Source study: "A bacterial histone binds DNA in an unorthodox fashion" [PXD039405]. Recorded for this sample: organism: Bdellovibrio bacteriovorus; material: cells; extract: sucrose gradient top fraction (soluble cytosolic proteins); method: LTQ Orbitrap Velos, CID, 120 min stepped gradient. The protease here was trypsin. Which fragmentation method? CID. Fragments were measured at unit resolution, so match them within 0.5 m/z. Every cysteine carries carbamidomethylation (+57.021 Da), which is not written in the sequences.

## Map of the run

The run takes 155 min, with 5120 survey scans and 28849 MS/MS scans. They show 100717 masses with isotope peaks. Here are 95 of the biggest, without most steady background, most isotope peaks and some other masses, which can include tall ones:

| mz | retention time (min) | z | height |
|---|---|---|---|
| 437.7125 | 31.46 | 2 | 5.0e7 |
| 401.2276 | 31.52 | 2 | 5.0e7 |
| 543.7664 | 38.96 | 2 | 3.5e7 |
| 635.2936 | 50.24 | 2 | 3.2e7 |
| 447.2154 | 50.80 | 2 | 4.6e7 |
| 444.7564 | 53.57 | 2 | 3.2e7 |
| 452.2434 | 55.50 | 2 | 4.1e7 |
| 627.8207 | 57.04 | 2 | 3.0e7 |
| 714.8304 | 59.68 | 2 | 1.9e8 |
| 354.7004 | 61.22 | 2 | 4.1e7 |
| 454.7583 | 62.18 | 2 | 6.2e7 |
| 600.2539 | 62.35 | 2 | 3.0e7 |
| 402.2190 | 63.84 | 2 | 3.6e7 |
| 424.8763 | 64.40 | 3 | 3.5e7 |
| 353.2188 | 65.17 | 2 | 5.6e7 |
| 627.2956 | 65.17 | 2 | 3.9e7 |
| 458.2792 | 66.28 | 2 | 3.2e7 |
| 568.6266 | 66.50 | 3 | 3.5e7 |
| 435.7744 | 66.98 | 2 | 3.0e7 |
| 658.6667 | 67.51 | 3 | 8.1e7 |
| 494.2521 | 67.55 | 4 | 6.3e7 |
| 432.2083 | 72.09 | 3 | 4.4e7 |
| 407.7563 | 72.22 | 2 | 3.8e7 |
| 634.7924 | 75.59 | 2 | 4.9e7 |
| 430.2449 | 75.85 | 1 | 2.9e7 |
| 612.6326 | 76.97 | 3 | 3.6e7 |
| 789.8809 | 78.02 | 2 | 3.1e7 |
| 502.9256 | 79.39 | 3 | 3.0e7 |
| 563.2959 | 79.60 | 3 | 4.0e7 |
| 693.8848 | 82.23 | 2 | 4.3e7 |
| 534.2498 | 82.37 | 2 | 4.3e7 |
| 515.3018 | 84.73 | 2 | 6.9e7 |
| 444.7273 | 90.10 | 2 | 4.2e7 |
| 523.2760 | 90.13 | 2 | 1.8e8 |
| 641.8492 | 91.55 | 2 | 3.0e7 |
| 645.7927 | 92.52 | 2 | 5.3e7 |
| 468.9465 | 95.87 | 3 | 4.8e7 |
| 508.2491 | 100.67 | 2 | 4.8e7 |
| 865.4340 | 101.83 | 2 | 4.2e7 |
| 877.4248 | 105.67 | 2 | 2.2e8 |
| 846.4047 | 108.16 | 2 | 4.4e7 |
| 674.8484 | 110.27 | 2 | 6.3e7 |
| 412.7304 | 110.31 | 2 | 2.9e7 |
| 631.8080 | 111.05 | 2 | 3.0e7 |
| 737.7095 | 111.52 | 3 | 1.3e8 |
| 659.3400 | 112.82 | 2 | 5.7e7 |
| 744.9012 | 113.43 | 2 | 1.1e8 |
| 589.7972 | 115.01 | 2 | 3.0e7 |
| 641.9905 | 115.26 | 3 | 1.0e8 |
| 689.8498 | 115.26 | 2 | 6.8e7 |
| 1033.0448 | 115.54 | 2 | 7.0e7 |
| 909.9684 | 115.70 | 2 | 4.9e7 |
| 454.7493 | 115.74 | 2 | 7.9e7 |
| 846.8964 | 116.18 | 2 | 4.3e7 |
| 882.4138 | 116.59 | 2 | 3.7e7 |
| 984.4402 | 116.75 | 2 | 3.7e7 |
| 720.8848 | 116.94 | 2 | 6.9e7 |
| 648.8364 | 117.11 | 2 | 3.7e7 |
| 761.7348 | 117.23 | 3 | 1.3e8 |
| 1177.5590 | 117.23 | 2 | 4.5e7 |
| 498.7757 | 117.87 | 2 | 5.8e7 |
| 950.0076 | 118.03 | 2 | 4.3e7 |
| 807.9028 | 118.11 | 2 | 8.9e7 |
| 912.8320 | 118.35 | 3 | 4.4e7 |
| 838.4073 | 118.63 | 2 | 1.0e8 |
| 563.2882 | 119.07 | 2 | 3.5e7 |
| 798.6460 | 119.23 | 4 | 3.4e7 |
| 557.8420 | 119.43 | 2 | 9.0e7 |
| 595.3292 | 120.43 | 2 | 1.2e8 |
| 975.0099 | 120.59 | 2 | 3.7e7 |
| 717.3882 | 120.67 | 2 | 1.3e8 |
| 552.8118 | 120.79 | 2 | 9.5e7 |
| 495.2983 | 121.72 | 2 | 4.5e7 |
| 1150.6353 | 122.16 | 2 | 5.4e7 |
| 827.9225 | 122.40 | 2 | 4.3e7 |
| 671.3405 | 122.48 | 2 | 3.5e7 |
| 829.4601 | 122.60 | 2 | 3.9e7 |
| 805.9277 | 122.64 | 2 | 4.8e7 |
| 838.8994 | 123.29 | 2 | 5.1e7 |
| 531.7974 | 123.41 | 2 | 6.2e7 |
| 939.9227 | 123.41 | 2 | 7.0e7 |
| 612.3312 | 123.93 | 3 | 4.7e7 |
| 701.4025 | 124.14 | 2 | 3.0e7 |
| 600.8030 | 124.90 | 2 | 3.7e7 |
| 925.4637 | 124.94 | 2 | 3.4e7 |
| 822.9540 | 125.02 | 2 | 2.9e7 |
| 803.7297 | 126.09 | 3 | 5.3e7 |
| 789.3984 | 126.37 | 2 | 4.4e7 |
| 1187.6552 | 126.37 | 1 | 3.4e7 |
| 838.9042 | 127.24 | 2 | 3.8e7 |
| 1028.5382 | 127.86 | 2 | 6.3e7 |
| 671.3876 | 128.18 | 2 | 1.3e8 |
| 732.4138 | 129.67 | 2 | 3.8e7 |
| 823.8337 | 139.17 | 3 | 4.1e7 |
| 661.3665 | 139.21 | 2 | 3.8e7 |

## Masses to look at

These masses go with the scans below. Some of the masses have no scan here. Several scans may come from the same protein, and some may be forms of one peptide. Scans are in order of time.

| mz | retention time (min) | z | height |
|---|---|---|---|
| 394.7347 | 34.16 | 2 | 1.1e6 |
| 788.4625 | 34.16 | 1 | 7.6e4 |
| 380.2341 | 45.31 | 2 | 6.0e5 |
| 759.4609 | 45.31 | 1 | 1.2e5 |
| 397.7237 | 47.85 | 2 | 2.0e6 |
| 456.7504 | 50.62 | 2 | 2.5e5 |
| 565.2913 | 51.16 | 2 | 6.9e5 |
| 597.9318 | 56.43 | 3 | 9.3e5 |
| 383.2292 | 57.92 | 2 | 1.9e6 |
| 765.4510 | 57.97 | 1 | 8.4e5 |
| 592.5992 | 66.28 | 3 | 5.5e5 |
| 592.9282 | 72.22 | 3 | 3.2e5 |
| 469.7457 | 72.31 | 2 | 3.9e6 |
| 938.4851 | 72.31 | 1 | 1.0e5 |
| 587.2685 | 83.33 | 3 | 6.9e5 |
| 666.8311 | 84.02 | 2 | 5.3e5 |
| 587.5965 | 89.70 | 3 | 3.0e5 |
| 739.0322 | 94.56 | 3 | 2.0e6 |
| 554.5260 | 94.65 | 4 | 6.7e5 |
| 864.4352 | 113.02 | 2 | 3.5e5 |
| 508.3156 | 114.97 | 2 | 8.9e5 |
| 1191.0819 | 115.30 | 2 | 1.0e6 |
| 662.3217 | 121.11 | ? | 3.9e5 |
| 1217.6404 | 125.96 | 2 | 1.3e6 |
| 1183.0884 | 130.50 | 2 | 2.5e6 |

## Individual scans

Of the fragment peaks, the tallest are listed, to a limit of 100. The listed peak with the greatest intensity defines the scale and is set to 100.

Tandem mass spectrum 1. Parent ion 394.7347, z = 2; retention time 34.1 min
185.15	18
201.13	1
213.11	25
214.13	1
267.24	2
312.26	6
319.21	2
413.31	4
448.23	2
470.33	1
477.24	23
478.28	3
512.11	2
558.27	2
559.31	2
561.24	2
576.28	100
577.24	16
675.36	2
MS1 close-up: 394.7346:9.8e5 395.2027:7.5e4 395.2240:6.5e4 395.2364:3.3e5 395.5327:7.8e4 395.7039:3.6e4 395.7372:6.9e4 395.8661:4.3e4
Top candidate: IVVTGGSR
Estimated probability: 99%
Matched peaks: 185.15 [a2] | 213.11 [b2] | 312.26 [b3] | 319.21 [y3] | 413.31 [b4] | 470.33 [b5] | 477.24 [y5] | 478.28 [y5 isotope] | 558.27 [y6-18] | 576.28 [y6] | 577.24 [y6 isotope] | 675.36 [y7]

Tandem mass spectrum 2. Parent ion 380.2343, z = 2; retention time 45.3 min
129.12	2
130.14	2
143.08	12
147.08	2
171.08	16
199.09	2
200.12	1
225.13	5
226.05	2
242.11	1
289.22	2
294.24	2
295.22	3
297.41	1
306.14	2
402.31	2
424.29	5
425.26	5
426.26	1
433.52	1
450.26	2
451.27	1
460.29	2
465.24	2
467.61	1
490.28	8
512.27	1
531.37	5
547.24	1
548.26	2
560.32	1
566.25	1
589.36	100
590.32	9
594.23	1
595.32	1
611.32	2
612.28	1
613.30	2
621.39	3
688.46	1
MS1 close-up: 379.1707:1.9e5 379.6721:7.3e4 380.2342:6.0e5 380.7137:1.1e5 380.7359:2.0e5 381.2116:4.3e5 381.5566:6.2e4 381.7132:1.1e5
Top candidate: AVVEITK
Estimated probability: 99%
Matched peaks: 143.08 [a2] | 171.08 [b2] | 295.22 [y5^2] | 490.28 [y4] | 589.36 [y5] | 590.32 [y5 isotope]

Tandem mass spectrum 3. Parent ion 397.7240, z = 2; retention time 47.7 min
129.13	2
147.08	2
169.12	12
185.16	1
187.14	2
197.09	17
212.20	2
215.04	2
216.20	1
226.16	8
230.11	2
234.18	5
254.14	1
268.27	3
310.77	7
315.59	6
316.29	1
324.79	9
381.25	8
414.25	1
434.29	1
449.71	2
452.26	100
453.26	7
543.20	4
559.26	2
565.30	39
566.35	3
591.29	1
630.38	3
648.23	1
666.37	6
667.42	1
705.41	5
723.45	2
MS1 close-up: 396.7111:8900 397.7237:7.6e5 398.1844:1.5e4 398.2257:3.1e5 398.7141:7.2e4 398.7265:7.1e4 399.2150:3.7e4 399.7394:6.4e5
Top candidate: AGTIAFSK
Estimated probability: 99%
Matched peaks: 147.08 [y1] | 230.11 [b3] | 234.18 [y2] | 324.79 [y6-18^2] | 381.25 [y3] | 414.25 [b5] | 452.26 [y4] | 453.26 [y4 isotope] | 543.20 [b6-18] | 565.30 [y5] | 566.35 [y5 isotope] | 630.38 [b7-18] | 666.37 [y6] | 667.42 [y6 isotope] | 705.41 [y7-18]

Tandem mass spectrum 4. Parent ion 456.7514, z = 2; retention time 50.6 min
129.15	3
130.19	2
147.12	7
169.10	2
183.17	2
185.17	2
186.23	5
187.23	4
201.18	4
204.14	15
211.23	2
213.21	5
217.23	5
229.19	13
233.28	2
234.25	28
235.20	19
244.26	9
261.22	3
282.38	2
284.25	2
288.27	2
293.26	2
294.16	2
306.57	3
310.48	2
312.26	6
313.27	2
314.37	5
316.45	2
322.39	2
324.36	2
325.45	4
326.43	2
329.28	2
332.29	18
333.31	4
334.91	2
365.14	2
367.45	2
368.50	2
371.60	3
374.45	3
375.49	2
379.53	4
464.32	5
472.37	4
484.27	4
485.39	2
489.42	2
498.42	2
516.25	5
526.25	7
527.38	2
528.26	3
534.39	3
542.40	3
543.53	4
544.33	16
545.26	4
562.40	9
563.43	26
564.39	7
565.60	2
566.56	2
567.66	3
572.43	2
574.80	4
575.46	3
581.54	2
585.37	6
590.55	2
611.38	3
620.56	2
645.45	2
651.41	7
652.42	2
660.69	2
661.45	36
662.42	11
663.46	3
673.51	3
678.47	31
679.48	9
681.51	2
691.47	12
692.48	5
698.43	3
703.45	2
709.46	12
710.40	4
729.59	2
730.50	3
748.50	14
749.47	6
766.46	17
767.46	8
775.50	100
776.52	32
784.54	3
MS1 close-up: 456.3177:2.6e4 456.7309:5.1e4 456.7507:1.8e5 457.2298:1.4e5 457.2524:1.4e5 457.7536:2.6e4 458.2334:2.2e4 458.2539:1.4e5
Top candidate: HPDVIFGK
Estimated probability: 99%
Matched peaks: 129.15 [y1-18] | 147.12 [y1] | 186.23 [y2-18] | 204.14 [y2] | 217.23 [b2-18] | 235.20 [b2] | 332.29 [b3-18] | 464.32 [y4] | 544.33 [b5-18] | 545.26 [b5-18 isotope] | 562.40 [b5] | 563.43 [y5] | 564.39 [y5 isotope] | 661.45 [y6-17] | 662.42 [y6-17 isotope] | 678.47 [y6] | 679.48 [y6 isotope] | 691.47 [b6-18] | 692.48 [b6-18 isotope] | 709.46 [b6] | 710.40 [b6 isotope] | 748.50 [b7-18] | 749.47 [b7-18 isotope] | 766.46 [b7] | 767.46 [b7 isotope] | 775.50 [y7] | 776.52 [y7 isotope]

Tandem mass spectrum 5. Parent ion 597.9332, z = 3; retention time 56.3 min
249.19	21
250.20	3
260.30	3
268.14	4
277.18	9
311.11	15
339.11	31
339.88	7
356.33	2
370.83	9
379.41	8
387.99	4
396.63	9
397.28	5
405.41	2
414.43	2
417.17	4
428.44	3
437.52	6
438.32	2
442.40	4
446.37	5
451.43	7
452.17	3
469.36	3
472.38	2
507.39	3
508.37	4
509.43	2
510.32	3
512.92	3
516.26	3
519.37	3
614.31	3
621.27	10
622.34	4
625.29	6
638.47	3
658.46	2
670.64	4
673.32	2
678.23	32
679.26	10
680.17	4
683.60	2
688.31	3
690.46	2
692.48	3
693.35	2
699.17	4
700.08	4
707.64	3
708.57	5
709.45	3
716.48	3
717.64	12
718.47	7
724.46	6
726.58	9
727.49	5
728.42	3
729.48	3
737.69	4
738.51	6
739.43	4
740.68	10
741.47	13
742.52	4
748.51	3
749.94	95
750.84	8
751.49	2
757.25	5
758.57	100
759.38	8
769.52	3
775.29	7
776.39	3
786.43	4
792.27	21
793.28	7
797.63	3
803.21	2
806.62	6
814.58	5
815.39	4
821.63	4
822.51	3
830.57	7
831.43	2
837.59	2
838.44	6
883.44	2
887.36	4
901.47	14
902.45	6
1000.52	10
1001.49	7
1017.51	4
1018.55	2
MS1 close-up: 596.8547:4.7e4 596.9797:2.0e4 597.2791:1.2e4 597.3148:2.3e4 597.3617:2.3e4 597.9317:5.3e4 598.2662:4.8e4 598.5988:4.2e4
Top candidate: YITGHTLDVNGGM[+15.9949]HM[+15.9949]N
Estimated probability: 99%
Matched peaks: 249.19 [a2] | 277.18 [b2] | 311.11 [y5^2] | 396.63 [y7^2] | 417.17 [y3] | 621.27 [y5] | 622.34 [y5 isotope] | 673.32 [b6] | 678.23 [y6] | 758.57 [y14^2] | 786.43 [b7] | 792.27 [y7] | 793.28 [y7 isotope] | 901.47 [b8] | 902.45 [b8 isotope] | 1000.52 [b9] | 1001.49 [b9 isotope]

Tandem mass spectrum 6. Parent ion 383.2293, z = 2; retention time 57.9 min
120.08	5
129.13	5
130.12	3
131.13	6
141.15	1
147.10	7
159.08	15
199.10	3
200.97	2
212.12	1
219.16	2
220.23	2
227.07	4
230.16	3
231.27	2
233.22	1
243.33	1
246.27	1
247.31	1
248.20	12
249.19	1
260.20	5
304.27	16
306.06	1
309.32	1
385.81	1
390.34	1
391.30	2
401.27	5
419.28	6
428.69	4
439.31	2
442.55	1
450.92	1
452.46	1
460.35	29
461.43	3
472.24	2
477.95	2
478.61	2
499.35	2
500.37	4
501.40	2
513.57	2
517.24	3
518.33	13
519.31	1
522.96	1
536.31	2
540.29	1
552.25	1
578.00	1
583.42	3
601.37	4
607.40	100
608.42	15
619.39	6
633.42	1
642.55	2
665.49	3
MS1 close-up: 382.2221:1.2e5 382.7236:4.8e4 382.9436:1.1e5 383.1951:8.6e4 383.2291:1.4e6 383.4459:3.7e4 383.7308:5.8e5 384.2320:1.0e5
Top candidate: GTFLVTK
Estimated probability: 99%
Matched peaks: 120.08 [F immonium] | 129.13 [y1-18] | 131.13 [a2] | 147.10 [y1] | 159.08 [b2] | 230.16 [y2-18] | 248.20 [y2] | 304.27 [y5^2] | 401.27 [b4-18] | 419.28 [b4] | 460.35 [y4] | 461.43 [y4 isotope] | 500.37 [b5-18] | 501.40 [b5-18 isotope] | 518.33 [b5] | 519.31 [b5 isotope] | 601.37 [b6-18] | 607.40 [y5] | 608.42 [y5 isotope] | 619.39 [b6]

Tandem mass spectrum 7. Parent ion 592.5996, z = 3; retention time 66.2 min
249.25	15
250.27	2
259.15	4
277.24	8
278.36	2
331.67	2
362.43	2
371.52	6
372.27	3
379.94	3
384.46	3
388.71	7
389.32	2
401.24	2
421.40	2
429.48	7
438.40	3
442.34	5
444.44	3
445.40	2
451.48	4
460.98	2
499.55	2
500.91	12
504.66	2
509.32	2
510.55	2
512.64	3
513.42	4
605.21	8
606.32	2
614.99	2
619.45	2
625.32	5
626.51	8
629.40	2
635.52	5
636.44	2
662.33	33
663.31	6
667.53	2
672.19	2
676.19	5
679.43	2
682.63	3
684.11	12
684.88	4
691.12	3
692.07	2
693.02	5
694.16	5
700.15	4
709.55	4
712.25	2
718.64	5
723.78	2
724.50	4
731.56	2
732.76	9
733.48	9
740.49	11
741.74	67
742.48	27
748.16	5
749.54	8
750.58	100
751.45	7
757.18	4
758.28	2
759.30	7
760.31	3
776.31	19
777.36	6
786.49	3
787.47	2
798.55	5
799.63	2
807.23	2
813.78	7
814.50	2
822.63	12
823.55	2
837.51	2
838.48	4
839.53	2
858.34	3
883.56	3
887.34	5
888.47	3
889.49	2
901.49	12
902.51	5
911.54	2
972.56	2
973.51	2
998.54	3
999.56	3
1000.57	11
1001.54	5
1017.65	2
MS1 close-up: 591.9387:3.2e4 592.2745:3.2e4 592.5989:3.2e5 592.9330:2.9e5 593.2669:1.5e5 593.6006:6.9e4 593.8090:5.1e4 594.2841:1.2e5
Against scan 5, this peptide measures about 16.00 Da lighter. Recurring here: that scan's b2, b7, b8 and b9. Moved by the same mass, divided by the ion's charge: scan 5's y5 to 605.21, y6 to 662.33, y7 to 776.31, y14^2 to 750.58.
Top candidate: YITGHTLDVNGGM[+15.9949]HMN
Estimated probability: 90%
Competing matches: YITGHTLDVNGGMHM[+15.9949]N, 10%
Matched peaks (first sequence): 249.25 [a2] | 259.15 [b2-18] | 277.24 [b2] | 500.91 [b9^2 or y14^3] | 605.21 [y5] | 606.32 [y5 isotope] | 662.33 [y6] | 663.31 [y6 isotope] | 750.58 [y14^2] | 776.31 [y7] | 777.36 [y7 isotope] | 786.49 [b7] | 787.47 [b7 isotope] | 822.63 [b15^2] | 901.49 [b8] | 902.51 [b8 isotope] | 1000.57 [b9] | 1001.54 [b9 isotope]

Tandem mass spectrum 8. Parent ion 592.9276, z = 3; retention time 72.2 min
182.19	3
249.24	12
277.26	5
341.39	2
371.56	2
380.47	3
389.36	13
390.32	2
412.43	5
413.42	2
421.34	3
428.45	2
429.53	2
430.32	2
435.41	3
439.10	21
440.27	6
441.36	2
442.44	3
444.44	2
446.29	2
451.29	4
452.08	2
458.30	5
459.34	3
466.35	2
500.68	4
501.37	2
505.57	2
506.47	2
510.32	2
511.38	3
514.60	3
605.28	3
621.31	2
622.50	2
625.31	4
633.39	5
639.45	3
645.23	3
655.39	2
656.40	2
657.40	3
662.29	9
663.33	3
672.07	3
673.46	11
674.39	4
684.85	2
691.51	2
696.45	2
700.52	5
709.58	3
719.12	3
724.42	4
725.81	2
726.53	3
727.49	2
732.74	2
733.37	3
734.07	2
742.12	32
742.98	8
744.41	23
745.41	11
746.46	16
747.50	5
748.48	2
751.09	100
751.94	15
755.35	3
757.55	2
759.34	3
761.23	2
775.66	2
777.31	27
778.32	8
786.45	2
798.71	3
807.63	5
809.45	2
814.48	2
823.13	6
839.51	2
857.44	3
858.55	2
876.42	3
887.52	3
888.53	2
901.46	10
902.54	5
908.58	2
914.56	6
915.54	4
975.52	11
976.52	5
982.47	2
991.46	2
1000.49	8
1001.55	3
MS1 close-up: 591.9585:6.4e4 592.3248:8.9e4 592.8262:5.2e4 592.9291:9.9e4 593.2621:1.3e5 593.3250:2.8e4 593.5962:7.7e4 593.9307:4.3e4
Against scan 7, the neutral mass is about 0.98 Da heavier. Recurring here: scan 7's b2, b7, b8, b9, y5 and y6.
Top candidate: YITGHTLDVN[+0.9840]GGM[+15.9949]HMN
Estimated probability: 75%
Competing matches: YITGHTLDVN[+0.9840]GGMHM[+15.9949]N, 20%
Matched peaks (first sequence): 249.24 [a2] | 277.26 [b2] | 389.36 [y7^2] | 439.10 [y8^2] | 451.29 [b8^2] | 605.28 [y5] | 662.29 [y6] | 663.33 [y6 isotope] | 673.46 [b6] | 674.39 [b6 isotope] | 742.12 [y14-18^2] | 751.09 [y14^2] | 759.34 [y7-18] | 777.31 [y7] | 778.32 [y7 isotope] | 786.45 [b7] | 876.42 [y8] | 901.46 [b8] | 902.54 [b8 isotope] | 1000.49 [b9] | 1001.55 [b9 isotope]

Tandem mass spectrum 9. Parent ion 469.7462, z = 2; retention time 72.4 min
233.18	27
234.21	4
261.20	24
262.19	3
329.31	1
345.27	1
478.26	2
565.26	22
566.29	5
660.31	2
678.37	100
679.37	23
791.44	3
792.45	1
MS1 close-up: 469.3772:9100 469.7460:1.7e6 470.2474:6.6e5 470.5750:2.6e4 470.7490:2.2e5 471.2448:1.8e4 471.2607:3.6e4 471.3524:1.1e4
Top candidate: FLLSDESK
Estimated probability: 99%
Matched peaks: 233.18 [a2] | 234.21 [y2] | 261.20 [b2] | 345.27 [y3-18] | 478.26 [y4] | 565.26 [y5] | 566.29 [y5 isotope] | 660.31 [y6-18] | 678.37 [y6] | 679.37 [y6 isotope] | 791.44 [y7] | 792.45 [b7]

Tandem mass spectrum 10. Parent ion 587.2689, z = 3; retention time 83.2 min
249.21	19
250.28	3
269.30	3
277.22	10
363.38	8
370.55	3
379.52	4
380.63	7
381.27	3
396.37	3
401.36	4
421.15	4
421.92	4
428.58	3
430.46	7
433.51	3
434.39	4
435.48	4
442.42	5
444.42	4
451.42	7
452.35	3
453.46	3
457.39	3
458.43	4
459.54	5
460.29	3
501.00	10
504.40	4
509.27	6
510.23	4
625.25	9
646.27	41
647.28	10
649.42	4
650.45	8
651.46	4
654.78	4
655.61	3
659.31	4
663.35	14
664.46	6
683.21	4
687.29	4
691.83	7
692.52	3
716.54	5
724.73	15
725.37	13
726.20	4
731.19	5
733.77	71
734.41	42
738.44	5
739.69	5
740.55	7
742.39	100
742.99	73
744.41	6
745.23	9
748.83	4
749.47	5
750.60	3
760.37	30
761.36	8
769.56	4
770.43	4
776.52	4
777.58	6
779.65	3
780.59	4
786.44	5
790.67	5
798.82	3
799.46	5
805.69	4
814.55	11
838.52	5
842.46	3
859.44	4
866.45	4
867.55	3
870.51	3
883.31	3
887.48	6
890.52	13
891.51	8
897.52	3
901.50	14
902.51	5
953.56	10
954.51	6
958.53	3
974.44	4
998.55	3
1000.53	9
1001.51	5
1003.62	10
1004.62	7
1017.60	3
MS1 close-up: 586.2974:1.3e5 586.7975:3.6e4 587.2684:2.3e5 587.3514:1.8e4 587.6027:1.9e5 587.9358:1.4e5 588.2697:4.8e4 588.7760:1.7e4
Relative to scan 7, this peptide measures about 15.99 Da lighter. Recurring here: that scan's b2, b7, b8 and b9. Shifted by that mass, divided by the ion's charge: that scan's b15^2 to 814.55, y6 to 646.27, y7 to 760.37, y14^2 to 742.39.
Top candidate: YITGHTLDVNGGMHMN
Estimated probability: 99%
Matched peaks: 249.21 [a2] | 277.22 [b2] | 501.00 [b9^2] | 646.27 [y6] | 647.28 [y6 isotope] | 663.35 [y12^2] | 742.39 [y14^2] | 760.37 [y7] | 761.36 [y7 isotope] | 786.44 [b7] | 814.55 [b15^2] | 859.44 [y8] | 901.50 [b8] | 902.51 [b8 isotope] | 974.44 [y9] | 1000.53 [b9] | 1001.51 [b9 isotope]

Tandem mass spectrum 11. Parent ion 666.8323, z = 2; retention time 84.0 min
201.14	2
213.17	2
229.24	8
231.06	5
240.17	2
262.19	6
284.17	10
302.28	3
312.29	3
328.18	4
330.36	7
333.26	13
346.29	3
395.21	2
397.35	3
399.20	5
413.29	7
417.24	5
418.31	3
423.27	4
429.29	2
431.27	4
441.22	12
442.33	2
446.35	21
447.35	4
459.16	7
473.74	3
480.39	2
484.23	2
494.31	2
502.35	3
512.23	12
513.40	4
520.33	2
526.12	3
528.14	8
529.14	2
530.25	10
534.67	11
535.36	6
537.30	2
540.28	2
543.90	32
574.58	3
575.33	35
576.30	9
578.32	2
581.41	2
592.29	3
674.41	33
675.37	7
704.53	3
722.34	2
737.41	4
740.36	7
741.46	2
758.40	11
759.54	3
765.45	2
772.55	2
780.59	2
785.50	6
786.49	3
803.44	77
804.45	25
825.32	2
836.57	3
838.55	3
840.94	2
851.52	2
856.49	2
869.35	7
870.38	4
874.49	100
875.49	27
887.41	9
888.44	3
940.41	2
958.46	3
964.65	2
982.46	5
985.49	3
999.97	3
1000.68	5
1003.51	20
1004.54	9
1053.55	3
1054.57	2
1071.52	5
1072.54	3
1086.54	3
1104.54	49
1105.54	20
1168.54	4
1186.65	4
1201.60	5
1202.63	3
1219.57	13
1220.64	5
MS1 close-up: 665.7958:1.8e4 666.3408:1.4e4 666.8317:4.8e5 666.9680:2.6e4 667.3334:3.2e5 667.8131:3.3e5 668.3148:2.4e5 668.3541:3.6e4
Top candidate: IDTEAEVELADK
Estimated probability: 99%
Matched peaks: 201.14 [a2] | 229.24 [b2] | 262.19 [y2] | 302.28 [a3] | 333.26 [y3] | 431.27 [a4] | 441.22 [b4-18] | 442.33 [b4-18 isotope] | 446.35 [y4] | 447.35 [y4 isotope] | 459.16 [b4] | 512.23 [b5-18] | 513.40 [b5-18 isotope] | 530.25 [b5] | 543.90 [y10-18^2] | 575.33 [y5] | 576.30 [y5 isotope] | 674.41 [y6] | 675.37 [y6 isotope] | 740.36 [b7-18] | 741.46 [b7-18 isotope] | 758.40 [b7] | 759.54 [b7 isotope] | 785.50 [y7-18] | 803.44 [y7] | 804.45 [y7 isotope] | 856.49 [y8-18] | 869.35 [b8-18] | 870.38 [b8-18 isotope] | 874.49 [y8] | 875.49 [y8 isotope] | 887.41 [b8] | 888.44 [b8 isotope] | 982.46 [b9-18] | 985.49 [y9-18] | 1003.51 [y9] | 1004.54 [y9 isotope] | 1053.55 [b10-18] | 1071.52 [b10] | 1072.54 [b10 isotope] | 1086.54 [y10-18] | 1104.54 [y10] | 1105.54 [y10 isotope] | 1168.54 [b11-18] | 1186.65 [b11] | 1201.60 [y11-18] | 1219.57 [y11] | 1220.64 [y11 isotope]

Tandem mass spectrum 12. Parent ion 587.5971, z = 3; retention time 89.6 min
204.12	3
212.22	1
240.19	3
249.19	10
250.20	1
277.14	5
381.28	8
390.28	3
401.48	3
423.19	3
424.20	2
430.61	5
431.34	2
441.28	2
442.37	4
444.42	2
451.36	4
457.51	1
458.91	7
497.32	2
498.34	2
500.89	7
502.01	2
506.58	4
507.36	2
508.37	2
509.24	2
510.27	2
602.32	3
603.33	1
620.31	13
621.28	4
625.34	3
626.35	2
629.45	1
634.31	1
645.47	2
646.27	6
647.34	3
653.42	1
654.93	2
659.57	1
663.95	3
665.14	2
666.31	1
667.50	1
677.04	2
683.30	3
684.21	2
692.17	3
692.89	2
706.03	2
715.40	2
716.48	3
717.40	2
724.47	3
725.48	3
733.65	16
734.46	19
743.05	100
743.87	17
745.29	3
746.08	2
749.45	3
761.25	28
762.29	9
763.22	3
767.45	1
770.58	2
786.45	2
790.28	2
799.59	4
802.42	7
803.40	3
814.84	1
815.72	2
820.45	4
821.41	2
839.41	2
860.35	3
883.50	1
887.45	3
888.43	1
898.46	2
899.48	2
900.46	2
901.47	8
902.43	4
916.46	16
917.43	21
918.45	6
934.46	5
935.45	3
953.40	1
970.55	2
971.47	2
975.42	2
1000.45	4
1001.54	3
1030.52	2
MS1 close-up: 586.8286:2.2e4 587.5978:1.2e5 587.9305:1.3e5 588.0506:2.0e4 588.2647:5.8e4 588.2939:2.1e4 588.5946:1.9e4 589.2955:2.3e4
Against scan 10, the neutral mass is about 0.98 Da heavier. Recurring here: that scan's b2, b7, b8, b9, b9^2 and y6.
Top candidate: YITGHTLDVN[+0.9840]GGMHMN
Estimated probability: 95%
Matched peaks: 249.19 [a2] | 277.14 [b2] | 451.36 [b8^2] | 500.89 [b9^2] | 646.27 [y6] | 647.34 [y6 isotope] | 663.95 [y12^2] | 743.05 [y14^2] | 749.45 [b14^2] | 761.25 [y7] | 762.29 [y7 isotope] | 786.45 [b7] | 860.35 [y8] | 901.47 [b8] | 902.43 [b8 isotope] | 1000.45 [b9] | 1001.54 [b9 isotope]

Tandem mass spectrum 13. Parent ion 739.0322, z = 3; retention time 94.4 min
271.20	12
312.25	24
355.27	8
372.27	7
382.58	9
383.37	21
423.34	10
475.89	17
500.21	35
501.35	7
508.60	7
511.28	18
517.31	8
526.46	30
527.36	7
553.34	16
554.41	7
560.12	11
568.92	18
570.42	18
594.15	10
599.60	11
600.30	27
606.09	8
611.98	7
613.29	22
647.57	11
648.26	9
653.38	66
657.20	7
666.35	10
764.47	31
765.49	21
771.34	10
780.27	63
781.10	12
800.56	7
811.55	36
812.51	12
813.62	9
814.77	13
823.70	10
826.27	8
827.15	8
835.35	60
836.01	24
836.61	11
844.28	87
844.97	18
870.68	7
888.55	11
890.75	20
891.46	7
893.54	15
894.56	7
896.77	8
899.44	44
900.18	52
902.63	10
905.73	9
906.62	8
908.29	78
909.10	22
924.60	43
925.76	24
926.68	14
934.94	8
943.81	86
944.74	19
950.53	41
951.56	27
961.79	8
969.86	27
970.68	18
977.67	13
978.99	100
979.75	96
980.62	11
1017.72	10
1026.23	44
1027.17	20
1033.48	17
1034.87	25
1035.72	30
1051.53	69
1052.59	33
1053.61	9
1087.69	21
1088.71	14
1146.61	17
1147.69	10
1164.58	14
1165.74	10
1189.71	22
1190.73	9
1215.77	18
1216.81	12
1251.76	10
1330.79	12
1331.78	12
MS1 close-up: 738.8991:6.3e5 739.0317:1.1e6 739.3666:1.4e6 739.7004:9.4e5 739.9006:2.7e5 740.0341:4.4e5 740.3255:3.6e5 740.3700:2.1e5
Top candidate: EEAAQQVAHSLTGEGHFYIK
Estimated probability: 99%
Matched peaks: 312.25 [b3-18] | 423.34 [y3] | 475.89 [y8^2] | 511.28 [b5-18] | 526.46 [b10^2] | 553.34 [y4-17] | 554.41 [y4-17 isotope] | 570.42 [y4] | 657.20 [b6] | 764.47 [y6] | 780.27 [y14^2] | 823.70 [b16^2] | 844.28 [y15^2] | 893.54 [y7] | 894.56 [y7 isotope] | 896.77 [b17^2] | 908.29 [y16^2] | 943.81 [y17^2] | 950.53 [y8] | 951.56 [y8 isotope] | 1026.23 [b19-18^2] | 1033.48 [y9-18 or b10-18] | 1051.53 [y9 or b10] | 1164.58 [b11 or y10] | 1251.76 [y11]

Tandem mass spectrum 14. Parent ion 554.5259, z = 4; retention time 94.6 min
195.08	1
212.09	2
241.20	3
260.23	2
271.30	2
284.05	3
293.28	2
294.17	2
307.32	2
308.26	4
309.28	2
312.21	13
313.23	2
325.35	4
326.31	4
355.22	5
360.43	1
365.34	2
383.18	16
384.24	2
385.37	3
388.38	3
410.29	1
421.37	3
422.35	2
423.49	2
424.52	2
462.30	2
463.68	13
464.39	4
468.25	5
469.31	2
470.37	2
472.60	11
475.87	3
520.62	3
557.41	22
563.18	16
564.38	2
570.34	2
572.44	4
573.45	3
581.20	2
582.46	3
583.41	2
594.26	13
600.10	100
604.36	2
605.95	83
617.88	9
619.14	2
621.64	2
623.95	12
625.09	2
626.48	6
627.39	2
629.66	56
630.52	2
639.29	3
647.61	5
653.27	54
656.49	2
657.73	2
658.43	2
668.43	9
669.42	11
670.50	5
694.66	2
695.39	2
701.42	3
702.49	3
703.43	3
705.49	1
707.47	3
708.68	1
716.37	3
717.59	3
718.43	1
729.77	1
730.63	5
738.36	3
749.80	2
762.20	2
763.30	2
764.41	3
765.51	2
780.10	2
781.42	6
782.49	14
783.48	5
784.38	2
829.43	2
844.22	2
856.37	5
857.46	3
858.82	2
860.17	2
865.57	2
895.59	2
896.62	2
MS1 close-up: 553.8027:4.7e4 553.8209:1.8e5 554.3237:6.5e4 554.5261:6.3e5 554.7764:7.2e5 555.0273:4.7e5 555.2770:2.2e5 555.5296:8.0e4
Top candidate: EEAAQQVAHSLTGEGHFYIK
Estimated probability: 99%
Matched peaks: 260.23 [y2] | 312.21 [b3-18] | 463.68 [y12^3] | 563.18 [y15^3] | 605.95 [y16^3] | 626.48 [y11^2] | 629.66 [y17^3] | 639.29 [b6-18] | 707.47 [y5] | 738.36 [b7-18] | 764.41 [y6] | 765.51 [y6 isotope] | 780.10 [y14^2]

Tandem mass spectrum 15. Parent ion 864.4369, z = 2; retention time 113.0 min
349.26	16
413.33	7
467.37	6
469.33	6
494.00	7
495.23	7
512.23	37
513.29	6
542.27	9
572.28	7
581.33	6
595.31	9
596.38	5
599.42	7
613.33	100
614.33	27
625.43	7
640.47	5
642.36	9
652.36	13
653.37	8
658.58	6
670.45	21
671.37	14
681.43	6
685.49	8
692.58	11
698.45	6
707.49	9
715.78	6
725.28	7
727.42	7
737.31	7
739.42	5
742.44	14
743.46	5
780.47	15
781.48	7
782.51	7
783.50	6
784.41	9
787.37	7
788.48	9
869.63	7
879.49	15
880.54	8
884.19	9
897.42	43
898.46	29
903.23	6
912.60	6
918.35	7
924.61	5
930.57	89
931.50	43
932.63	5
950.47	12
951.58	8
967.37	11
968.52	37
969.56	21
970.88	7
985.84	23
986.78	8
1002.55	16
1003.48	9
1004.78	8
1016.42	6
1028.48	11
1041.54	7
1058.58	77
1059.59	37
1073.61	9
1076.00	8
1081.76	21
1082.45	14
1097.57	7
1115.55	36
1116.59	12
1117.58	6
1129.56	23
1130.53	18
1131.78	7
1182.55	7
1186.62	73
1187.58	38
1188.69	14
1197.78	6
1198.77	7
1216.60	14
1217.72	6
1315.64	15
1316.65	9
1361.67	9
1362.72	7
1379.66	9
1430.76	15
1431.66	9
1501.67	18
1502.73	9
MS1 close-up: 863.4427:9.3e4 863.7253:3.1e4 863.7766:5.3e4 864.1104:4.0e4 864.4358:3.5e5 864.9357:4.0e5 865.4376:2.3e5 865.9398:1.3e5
Top candidate: LLADEGAQVAFTYSSR
Estimated probability: 99%
Matched peaks: 349.26 [y3] | 413.33 [b4] | 495.23 [y4-17] | 512.23 [y4] | 513.29 [y4 isotope] | 542.27 [b5] | 581.33 [b6-18] | 595.31 [y5-18] | 599.42 [b6] | 613.33 [y5] | 614.33 [y5 isotope] | 642.36 [a7] | 652.36 [b7-18] | 670.45 [b7] | 742.44 [y6-18 or y14-18^2] | 780.47 [b8-18] | 879.49 [b9-18] | 897.42 [b9] | 898.46 [b9 isotope] | 930.57 [y8] | 931.50 [y8 isotope] | 950.47 [b10-18] | 968.52 [b10] | 969.56 [b10 isotope] | 1041.54 [y9-17] | 1058.58 [y9] | 1059.59 [y9 isotope] | 1097.57 [b11-18] | 1115.55 [b11] | 1116.59 [b11 isotope] | 1129.56 [y10] | 1130.53 [y10 isotope] | 1186.62 [y11] | 1187.58 [y11 isotope] | 1198.77 [b12-18] | 1216.60 [b12] | 1217.72 [b12 isotope] | 1315.64 [y12] | 1316.65 [y12 isotope] | 1361.67 [b13-18] | 1379.66 [b13] | 1430.76 [y13] | 1431.66 [y13 isotope] | 1501.67 [y14] | 1502.73 [y14 isotope]

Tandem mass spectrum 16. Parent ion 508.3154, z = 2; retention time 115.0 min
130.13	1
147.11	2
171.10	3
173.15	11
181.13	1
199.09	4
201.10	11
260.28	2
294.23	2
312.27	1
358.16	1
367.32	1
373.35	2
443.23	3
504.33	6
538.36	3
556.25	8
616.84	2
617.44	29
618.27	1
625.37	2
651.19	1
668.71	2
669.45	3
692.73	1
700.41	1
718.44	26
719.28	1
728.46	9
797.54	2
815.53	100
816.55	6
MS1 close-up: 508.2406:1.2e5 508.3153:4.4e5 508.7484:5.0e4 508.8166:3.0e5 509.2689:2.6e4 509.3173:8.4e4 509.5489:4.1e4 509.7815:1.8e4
Top candidate: SIPTLMIIK
Estimated probability: 99%
Matched peaks: 147.11 [y1] | 173.15 [a2] | 201.10 [b2] | 260.28 [y2] | 373.35 [y3] | 504.33 [y4] | 617.44 [y5] | 618.27 [y5 isotope] | 625.37 [b6-18] | 718.44 [y6] | 719.28 [y6 isotope] | 728.46 [a7] | 797.54 [y7-18] | 815.53 [y7] | 816.55 [y7 isotope]

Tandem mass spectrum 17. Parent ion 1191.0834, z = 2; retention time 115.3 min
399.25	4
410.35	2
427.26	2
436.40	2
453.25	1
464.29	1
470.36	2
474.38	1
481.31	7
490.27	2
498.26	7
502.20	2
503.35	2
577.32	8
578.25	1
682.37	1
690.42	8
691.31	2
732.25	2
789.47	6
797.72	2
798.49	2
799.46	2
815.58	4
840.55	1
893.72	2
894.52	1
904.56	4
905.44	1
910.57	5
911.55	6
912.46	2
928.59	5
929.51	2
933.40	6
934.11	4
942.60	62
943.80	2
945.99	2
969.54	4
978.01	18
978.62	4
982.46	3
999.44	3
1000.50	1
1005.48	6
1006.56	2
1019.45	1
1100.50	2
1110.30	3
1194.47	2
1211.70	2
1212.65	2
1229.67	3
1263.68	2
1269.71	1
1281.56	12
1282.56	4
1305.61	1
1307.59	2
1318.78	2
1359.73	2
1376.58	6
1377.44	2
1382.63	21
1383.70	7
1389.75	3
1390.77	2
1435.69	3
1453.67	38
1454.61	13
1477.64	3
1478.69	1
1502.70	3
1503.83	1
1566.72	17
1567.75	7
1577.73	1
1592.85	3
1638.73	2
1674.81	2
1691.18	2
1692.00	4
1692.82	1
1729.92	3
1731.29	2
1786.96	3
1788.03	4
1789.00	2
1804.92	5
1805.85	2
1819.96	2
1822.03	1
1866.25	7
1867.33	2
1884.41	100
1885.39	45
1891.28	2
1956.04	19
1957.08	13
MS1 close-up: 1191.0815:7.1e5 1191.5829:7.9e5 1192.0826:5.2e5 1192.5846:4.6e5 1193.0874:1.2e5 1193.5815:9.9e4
Top candidate: VNNVAPGYIATEM[+15.9949]TDVLSEDVK
Estimated probability: 99%
Matched peaks: 399.25 [a4] | 481.31 [b5-17] | 490.27 [y4] | 498.26 [b5] | 577.32 [y5 or b6-18] | 690.42 [y6] | 691.31 [y6 isotope] | 789.47 [y7] | 798.49 [b8-17] | 815.58 [b8] | 904.56 [y8] | 905.44 [y8 isotope] | 910.57 [b9-18] | 911.55 [b9-17] | 912.46 [b9-17 isotope] | 928.59 [b9] | 929.51 [b9 isotope] | 933.40 [y17-18^2] | 942.60 [y17^2] | 978.01 [y18^2] | 982.46 [b10-17] | 999.44 [b10] | 1000.50 [b10 isotope] | 1005.48 [y9] | 1006.56 [y9 isotope] | 1229.67 [b12] | 1281.56 [y11] | 1282.56 [y11 isotope] | 1376.58 [b13] | 1377.44 [b13 isotope] | 1382.63 [y12] | 1383.70 [y12 isotope] | 1435.69 [y13-18] | 1453.67 [y13] | 1454.61 [y13 isotope] | 1477.64 [b14] | 1478.69 [b14 isotope] | 1566.72 [y14] | 1567.75 [y14 isotope] | 1592.85 [b15] | 1674.81 [b16-17] | 1729.92 [y15] | 1804.92 [b17] | 1805.85 [b17 isotope]

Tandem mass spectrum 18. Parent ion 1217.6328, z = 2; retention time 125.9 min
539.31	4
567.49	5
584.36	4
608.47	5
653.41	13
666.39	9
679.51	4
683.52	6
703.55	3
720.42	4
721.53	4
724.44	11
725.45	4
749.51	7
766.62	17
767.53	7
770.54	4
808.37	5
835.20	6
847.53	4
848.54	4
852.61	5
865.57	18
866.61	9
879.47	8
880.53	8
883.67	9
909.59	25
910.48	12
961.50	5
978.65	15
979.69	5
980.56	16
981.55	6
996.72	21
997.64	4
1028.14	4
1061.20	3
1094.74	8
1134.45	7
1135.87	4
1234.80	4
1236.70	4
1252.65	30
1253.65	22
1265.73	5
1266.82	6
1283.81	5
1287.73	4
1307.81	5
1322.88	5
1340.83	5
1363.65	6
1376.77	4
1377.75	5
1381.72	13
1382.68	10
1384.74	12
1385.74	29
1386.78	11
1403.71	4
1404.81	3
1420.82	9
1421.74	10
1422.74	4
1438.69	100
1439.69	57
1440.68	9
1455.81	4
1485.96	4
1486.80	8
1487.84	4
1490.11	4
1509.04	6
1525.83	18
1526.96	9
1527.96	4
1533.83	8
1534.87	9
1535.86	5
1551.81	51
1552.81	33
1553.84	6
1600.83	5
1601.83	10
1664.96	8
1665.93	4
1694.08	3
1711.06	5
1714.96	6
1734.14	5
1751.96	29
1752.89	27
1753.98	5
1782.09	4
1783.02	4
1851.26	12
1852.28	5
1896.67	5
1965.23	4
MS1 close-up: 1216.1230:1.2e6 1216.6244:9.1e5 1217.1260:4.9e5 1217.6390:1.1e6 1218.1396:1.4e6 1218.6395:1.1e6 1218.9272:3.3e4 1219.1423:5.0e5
Top candidate: GSIVNIVSIIGETGNAGQANYAASK
Estimated probability: 99%
Matched peaks: 539.31 [y5] | 584.36 [b6] | 653.41 [y6] | 666.39 [b7-17] | 683.52 [b7] | 724.44 [y7] | 725.45 [y7 isotope] | 770.54 [b8] | 852.61 [y8] | 865.57 [b9-18] | 883.67 [b9] | 909.59 [y9] | 910.48 [y9 isotope] | 978.65 [b10-18] | 980.56 [y10] | 981.55 [y10 isotope] | 996.72 [b10] | 997.64 [b10 isotope] | 1094.74 [y11] | 1252.65 [y13] | 1253.65 [y13 isotope] | 1265.73 [b13-18] | 1266.82 [b13-17] | 1283.81 [b13] | 1322.88 [b14-18] | 1340.83 [b14] | 1363.65 [y14-18] | 1381.72 [y14] | 1382.68 [y14 isotope] | 1421.74 [y15-17] | 1422.74 [y15-17 isotope] | 1438.69 [y15] | 1439.69 [y15 isotope] | 1525.83 [b16] | 1526.96 [b16 isotope] | 1533.83 [y16-18] | 1534.87 [y16-17] | 1535.86 [y16-17 isotope] | 1551.81 [y16] | 1552.81 [y16 isotope] | 1664.96 [y17] | 1665.93 [y17 isotope] | 1711.06 [b18] | 1751.96 [y18] | 1752.89 [y18 isotope] | 1782.09 [b19] | 1783.02 [b19 isotope]

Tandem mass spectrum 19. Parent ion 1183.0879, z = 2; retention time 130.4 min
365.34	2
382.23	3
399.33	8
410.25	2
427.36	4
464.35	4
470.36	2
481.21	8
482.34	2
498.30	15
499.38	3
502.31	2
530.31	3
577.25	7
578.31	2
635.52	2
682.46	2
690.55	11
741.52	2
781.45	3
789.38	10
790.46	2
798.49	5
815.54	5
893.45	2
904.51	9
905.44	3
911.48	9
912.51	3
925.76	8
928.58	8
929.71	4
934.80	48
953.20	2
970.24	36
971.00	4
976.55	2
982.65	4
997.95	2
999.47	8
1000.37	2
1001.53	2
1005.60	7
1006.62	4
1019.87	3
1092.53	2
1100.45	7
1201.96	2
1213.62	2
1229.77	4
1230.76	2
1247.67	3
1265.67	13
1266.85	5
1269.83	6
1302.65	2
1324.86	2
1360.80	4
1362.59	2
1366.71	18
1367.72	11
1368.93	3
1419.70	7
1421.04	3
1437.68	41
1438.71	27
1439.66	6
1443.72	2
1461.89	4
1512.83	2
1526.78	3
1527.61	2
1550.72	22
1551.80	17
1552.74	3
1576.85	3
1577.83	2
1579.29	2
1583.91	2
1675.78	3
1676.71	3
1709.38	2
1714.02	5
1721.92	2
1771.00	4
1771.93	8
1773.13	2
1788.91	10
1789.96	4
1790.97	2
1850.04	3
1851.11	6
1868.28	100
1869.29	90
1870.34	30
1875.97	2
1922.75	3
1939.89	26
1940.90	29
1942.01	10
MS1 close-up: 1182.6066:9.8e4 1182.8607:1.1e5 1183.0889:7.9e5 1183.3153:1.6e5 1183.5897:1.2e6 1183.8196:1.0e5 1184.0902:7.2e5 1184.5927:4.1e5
Compared with scan 17, the neutral mass is about 15.99 Da lighter. The peaks in common include that scan's b8, b9, b10, b12, y6, y7, y8 and y9. Moved by the same mass: scan 17's b13 to 1360.80, b15 to 1576.85, b17 to 1788.91, y11 to 1265.67, y12 to 1366.71.
Top candidate: VNNVAPGYIATEMTDVLSEDVK
Estimated probability: 99%
Matched peaks: 399.33 [a4] | 410.25 [b4-17] | 427.36 [b4] | 481.21 [b5-17] | 482.34 [b5-17 isotope] | 498.30 [b5] | 499.38 [b5 isotope] | 690.55 [y6] | 789.38 [y7] | 790.46 [y7 isotope] | 798.49 [b8-17] | 815.54 [b8] | 904.51 [y8] | 905.44 [y8 isotope] | 911.48 [b9-17] | 912.51 [b9-17 isotope] | 925.76 [y17-18^2] | 928.58 [b9] | 929.71 [b9 isotope] | 934.80 [y17^2] | 970.24 [y18^2] | 982.65 [b10-17] | 999.47 [b10] | 1000.37 [b10 isotope] | 1005.60 [y9] | 1006.62 [y9 isotope] | 1229.77 [b12] | 1230.76 [b12 isotope] | 1247.67 [y11-18] | 1265.67 [y11] | 1266.85 [y11 isotope] | 1360.80 [b13] | 1366.71 [y12] | 1367.72 [y12 isotope] | 1419.70 [y13-18] | 1437.68 [y13] | 1438.71 [y13 isotope] | 1443.72 [b14-18] | 1550.72 [y14] | 1551.80 [y14 isotope] | 1576.85 [b15] | 1577.83 [b15 isotope] | 1675.78 [b16] | 1676.71 [b16 isotope] | 1771.93 [b17-17] | 1788.91 [b17] | 1789.96 [b17 isotope] | 1850.04 [y17-18] | 1875.97 [b18]

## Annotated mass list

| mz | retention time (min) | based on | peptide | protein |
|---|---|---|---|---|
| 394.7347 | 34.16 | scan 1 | IVVTGGSR | 3-oxoacyl-[acyl-carrier-protein] reductase (A0A1Z3N8A1) |
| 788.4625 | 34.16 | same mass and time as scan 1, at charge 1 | IVVTGGSR | 3-oxoacyl-[acyl-carrier-protein] reductase (A0A1Z3N8A1) |
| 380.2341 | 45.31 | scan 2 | AVVEITK | trx |
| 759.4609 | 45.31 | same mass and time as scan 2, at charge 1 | AVVEITK | trx |
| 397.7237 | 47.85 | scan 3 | AGTIAFSK | 3-oxoacyl-[acyl-carrier-protein] reductase (A0A1Z3N8A1) |
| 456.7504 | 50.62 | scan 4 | HPDVIFGK | trx |
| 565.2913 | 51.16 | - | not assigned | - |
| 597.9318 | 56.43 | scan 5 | YITGHTLDVNGGM[+15.9949]HM[+15.9949]N | 3-oxoacyl-[acyl-carrier-protein] reductase (A0A1Z3N8A1) |
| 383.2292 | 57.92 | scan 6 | GTFLVTK | 3-oxoacyl-[acyl-carrier-protein] reductase (A0A1Z3N8A1) |
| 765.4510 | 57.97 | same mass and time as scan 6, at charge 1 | GTFLVTK | 3-oxoacyl-[acyl-carrier-protein] reductase (A0A1Z3N8A1) |
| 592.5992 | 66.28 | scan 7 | YITGHTLDVNGGM[+15.9949]HMN (site uncertain) | 3-oxoacyl-[acyl-carrier-protein] reductase (A0A1Z3N8A1) |
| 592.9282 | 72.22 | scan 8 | YITGHTLDVN[+0.9840]GGM[+15.9949]HMN (site uncertain) | 3-oxoacyl-[acyl-carrier-protein] reductase (A0A1Z3N8A1) |
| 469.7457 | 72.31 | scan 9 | FLLSDESK | 3-oxoacyl-[acyl-carrier-protein] reductase (A0A1Z3N8A1) |
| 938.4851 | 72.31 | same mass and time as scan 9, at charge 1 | FLLSDESK | 3-oxoacyl-[acyl-carrier-protein] reductase (A0A1Z3N8A1) |
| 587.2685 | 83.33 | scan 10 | YITGHTLDVNGGMHMN | 3-oxoacyl-[acyl-carrier-protein] reductase (A0A1Z3N8A1) |
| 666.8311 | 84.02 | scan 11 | IDTEAEVELADK | trx |
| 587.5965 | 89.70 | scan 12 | YITGHTLDVN[+0.9840]GGMHMN | 3-oxoacyl-[acyl-carrier-protein] reductase (A0A1Z3N8A1) |
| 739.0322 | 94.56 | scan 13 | EEAAQQVAHSLTGEGHFYIK | 3-oxoacyl-[acyl-carrier-protein] reductase (A0A1Z3N8A1) |
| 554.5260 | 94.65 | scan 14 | EEAAQQVAHSLTGEGHFYIK | 3-oxoacyl-[acyl-carrier-protein] reductase (A0A1Z3N8A1) |
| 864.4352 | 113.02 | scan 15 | LLADEGAQVAFTYSSR | 3-oxoacyl-[acyl-carrier-protein] reductase (A0A1Z3N8A1) |
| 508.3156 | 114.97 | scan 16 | SIPTLMIIK | trx |
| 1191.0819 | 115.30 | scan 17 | VNNVAPGYIATEM[+15.9949]TDVLSEDVK | 3-oxoacyl-[acyl-carrier-protein] reductase (A0A1Z3N8A1) |
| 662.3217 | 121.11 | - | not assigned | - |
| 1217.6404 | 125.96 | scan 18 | GSIVNIVSIIGETGNAGQANYAASK | 3-oxoacyl-[acyl-carrier-protein] reductase (A0A1Z3N8A1) |
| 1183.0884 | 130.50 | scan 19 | VNNVAPGYIATEMTDVLSEDVK | 3-oxoacyl-[acyl-carrier-protein] reductase (A0A1Z3N8A1) |

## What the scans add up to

- Scans 1, 3, 5, 6, 7, 8, 9, 10, 12, 13, 14, 15, 17, 18 and 19: 9 peptides of 3-oxoacyl-[acyl-carrier-protein] reductase (B9G79_09045, A0A1Z3N8A1). These scans cover residues 11-18, 27-62, 118-124, 136-168, 181-202 and 226-249 of its 249 residues.
- Scans 2, 4, 11 and 16: 4 peptides of Thioredoxin (trx, Q6MRB6). These scans cover residues 2-8, 47-66 and 71-79 of its 116 residues.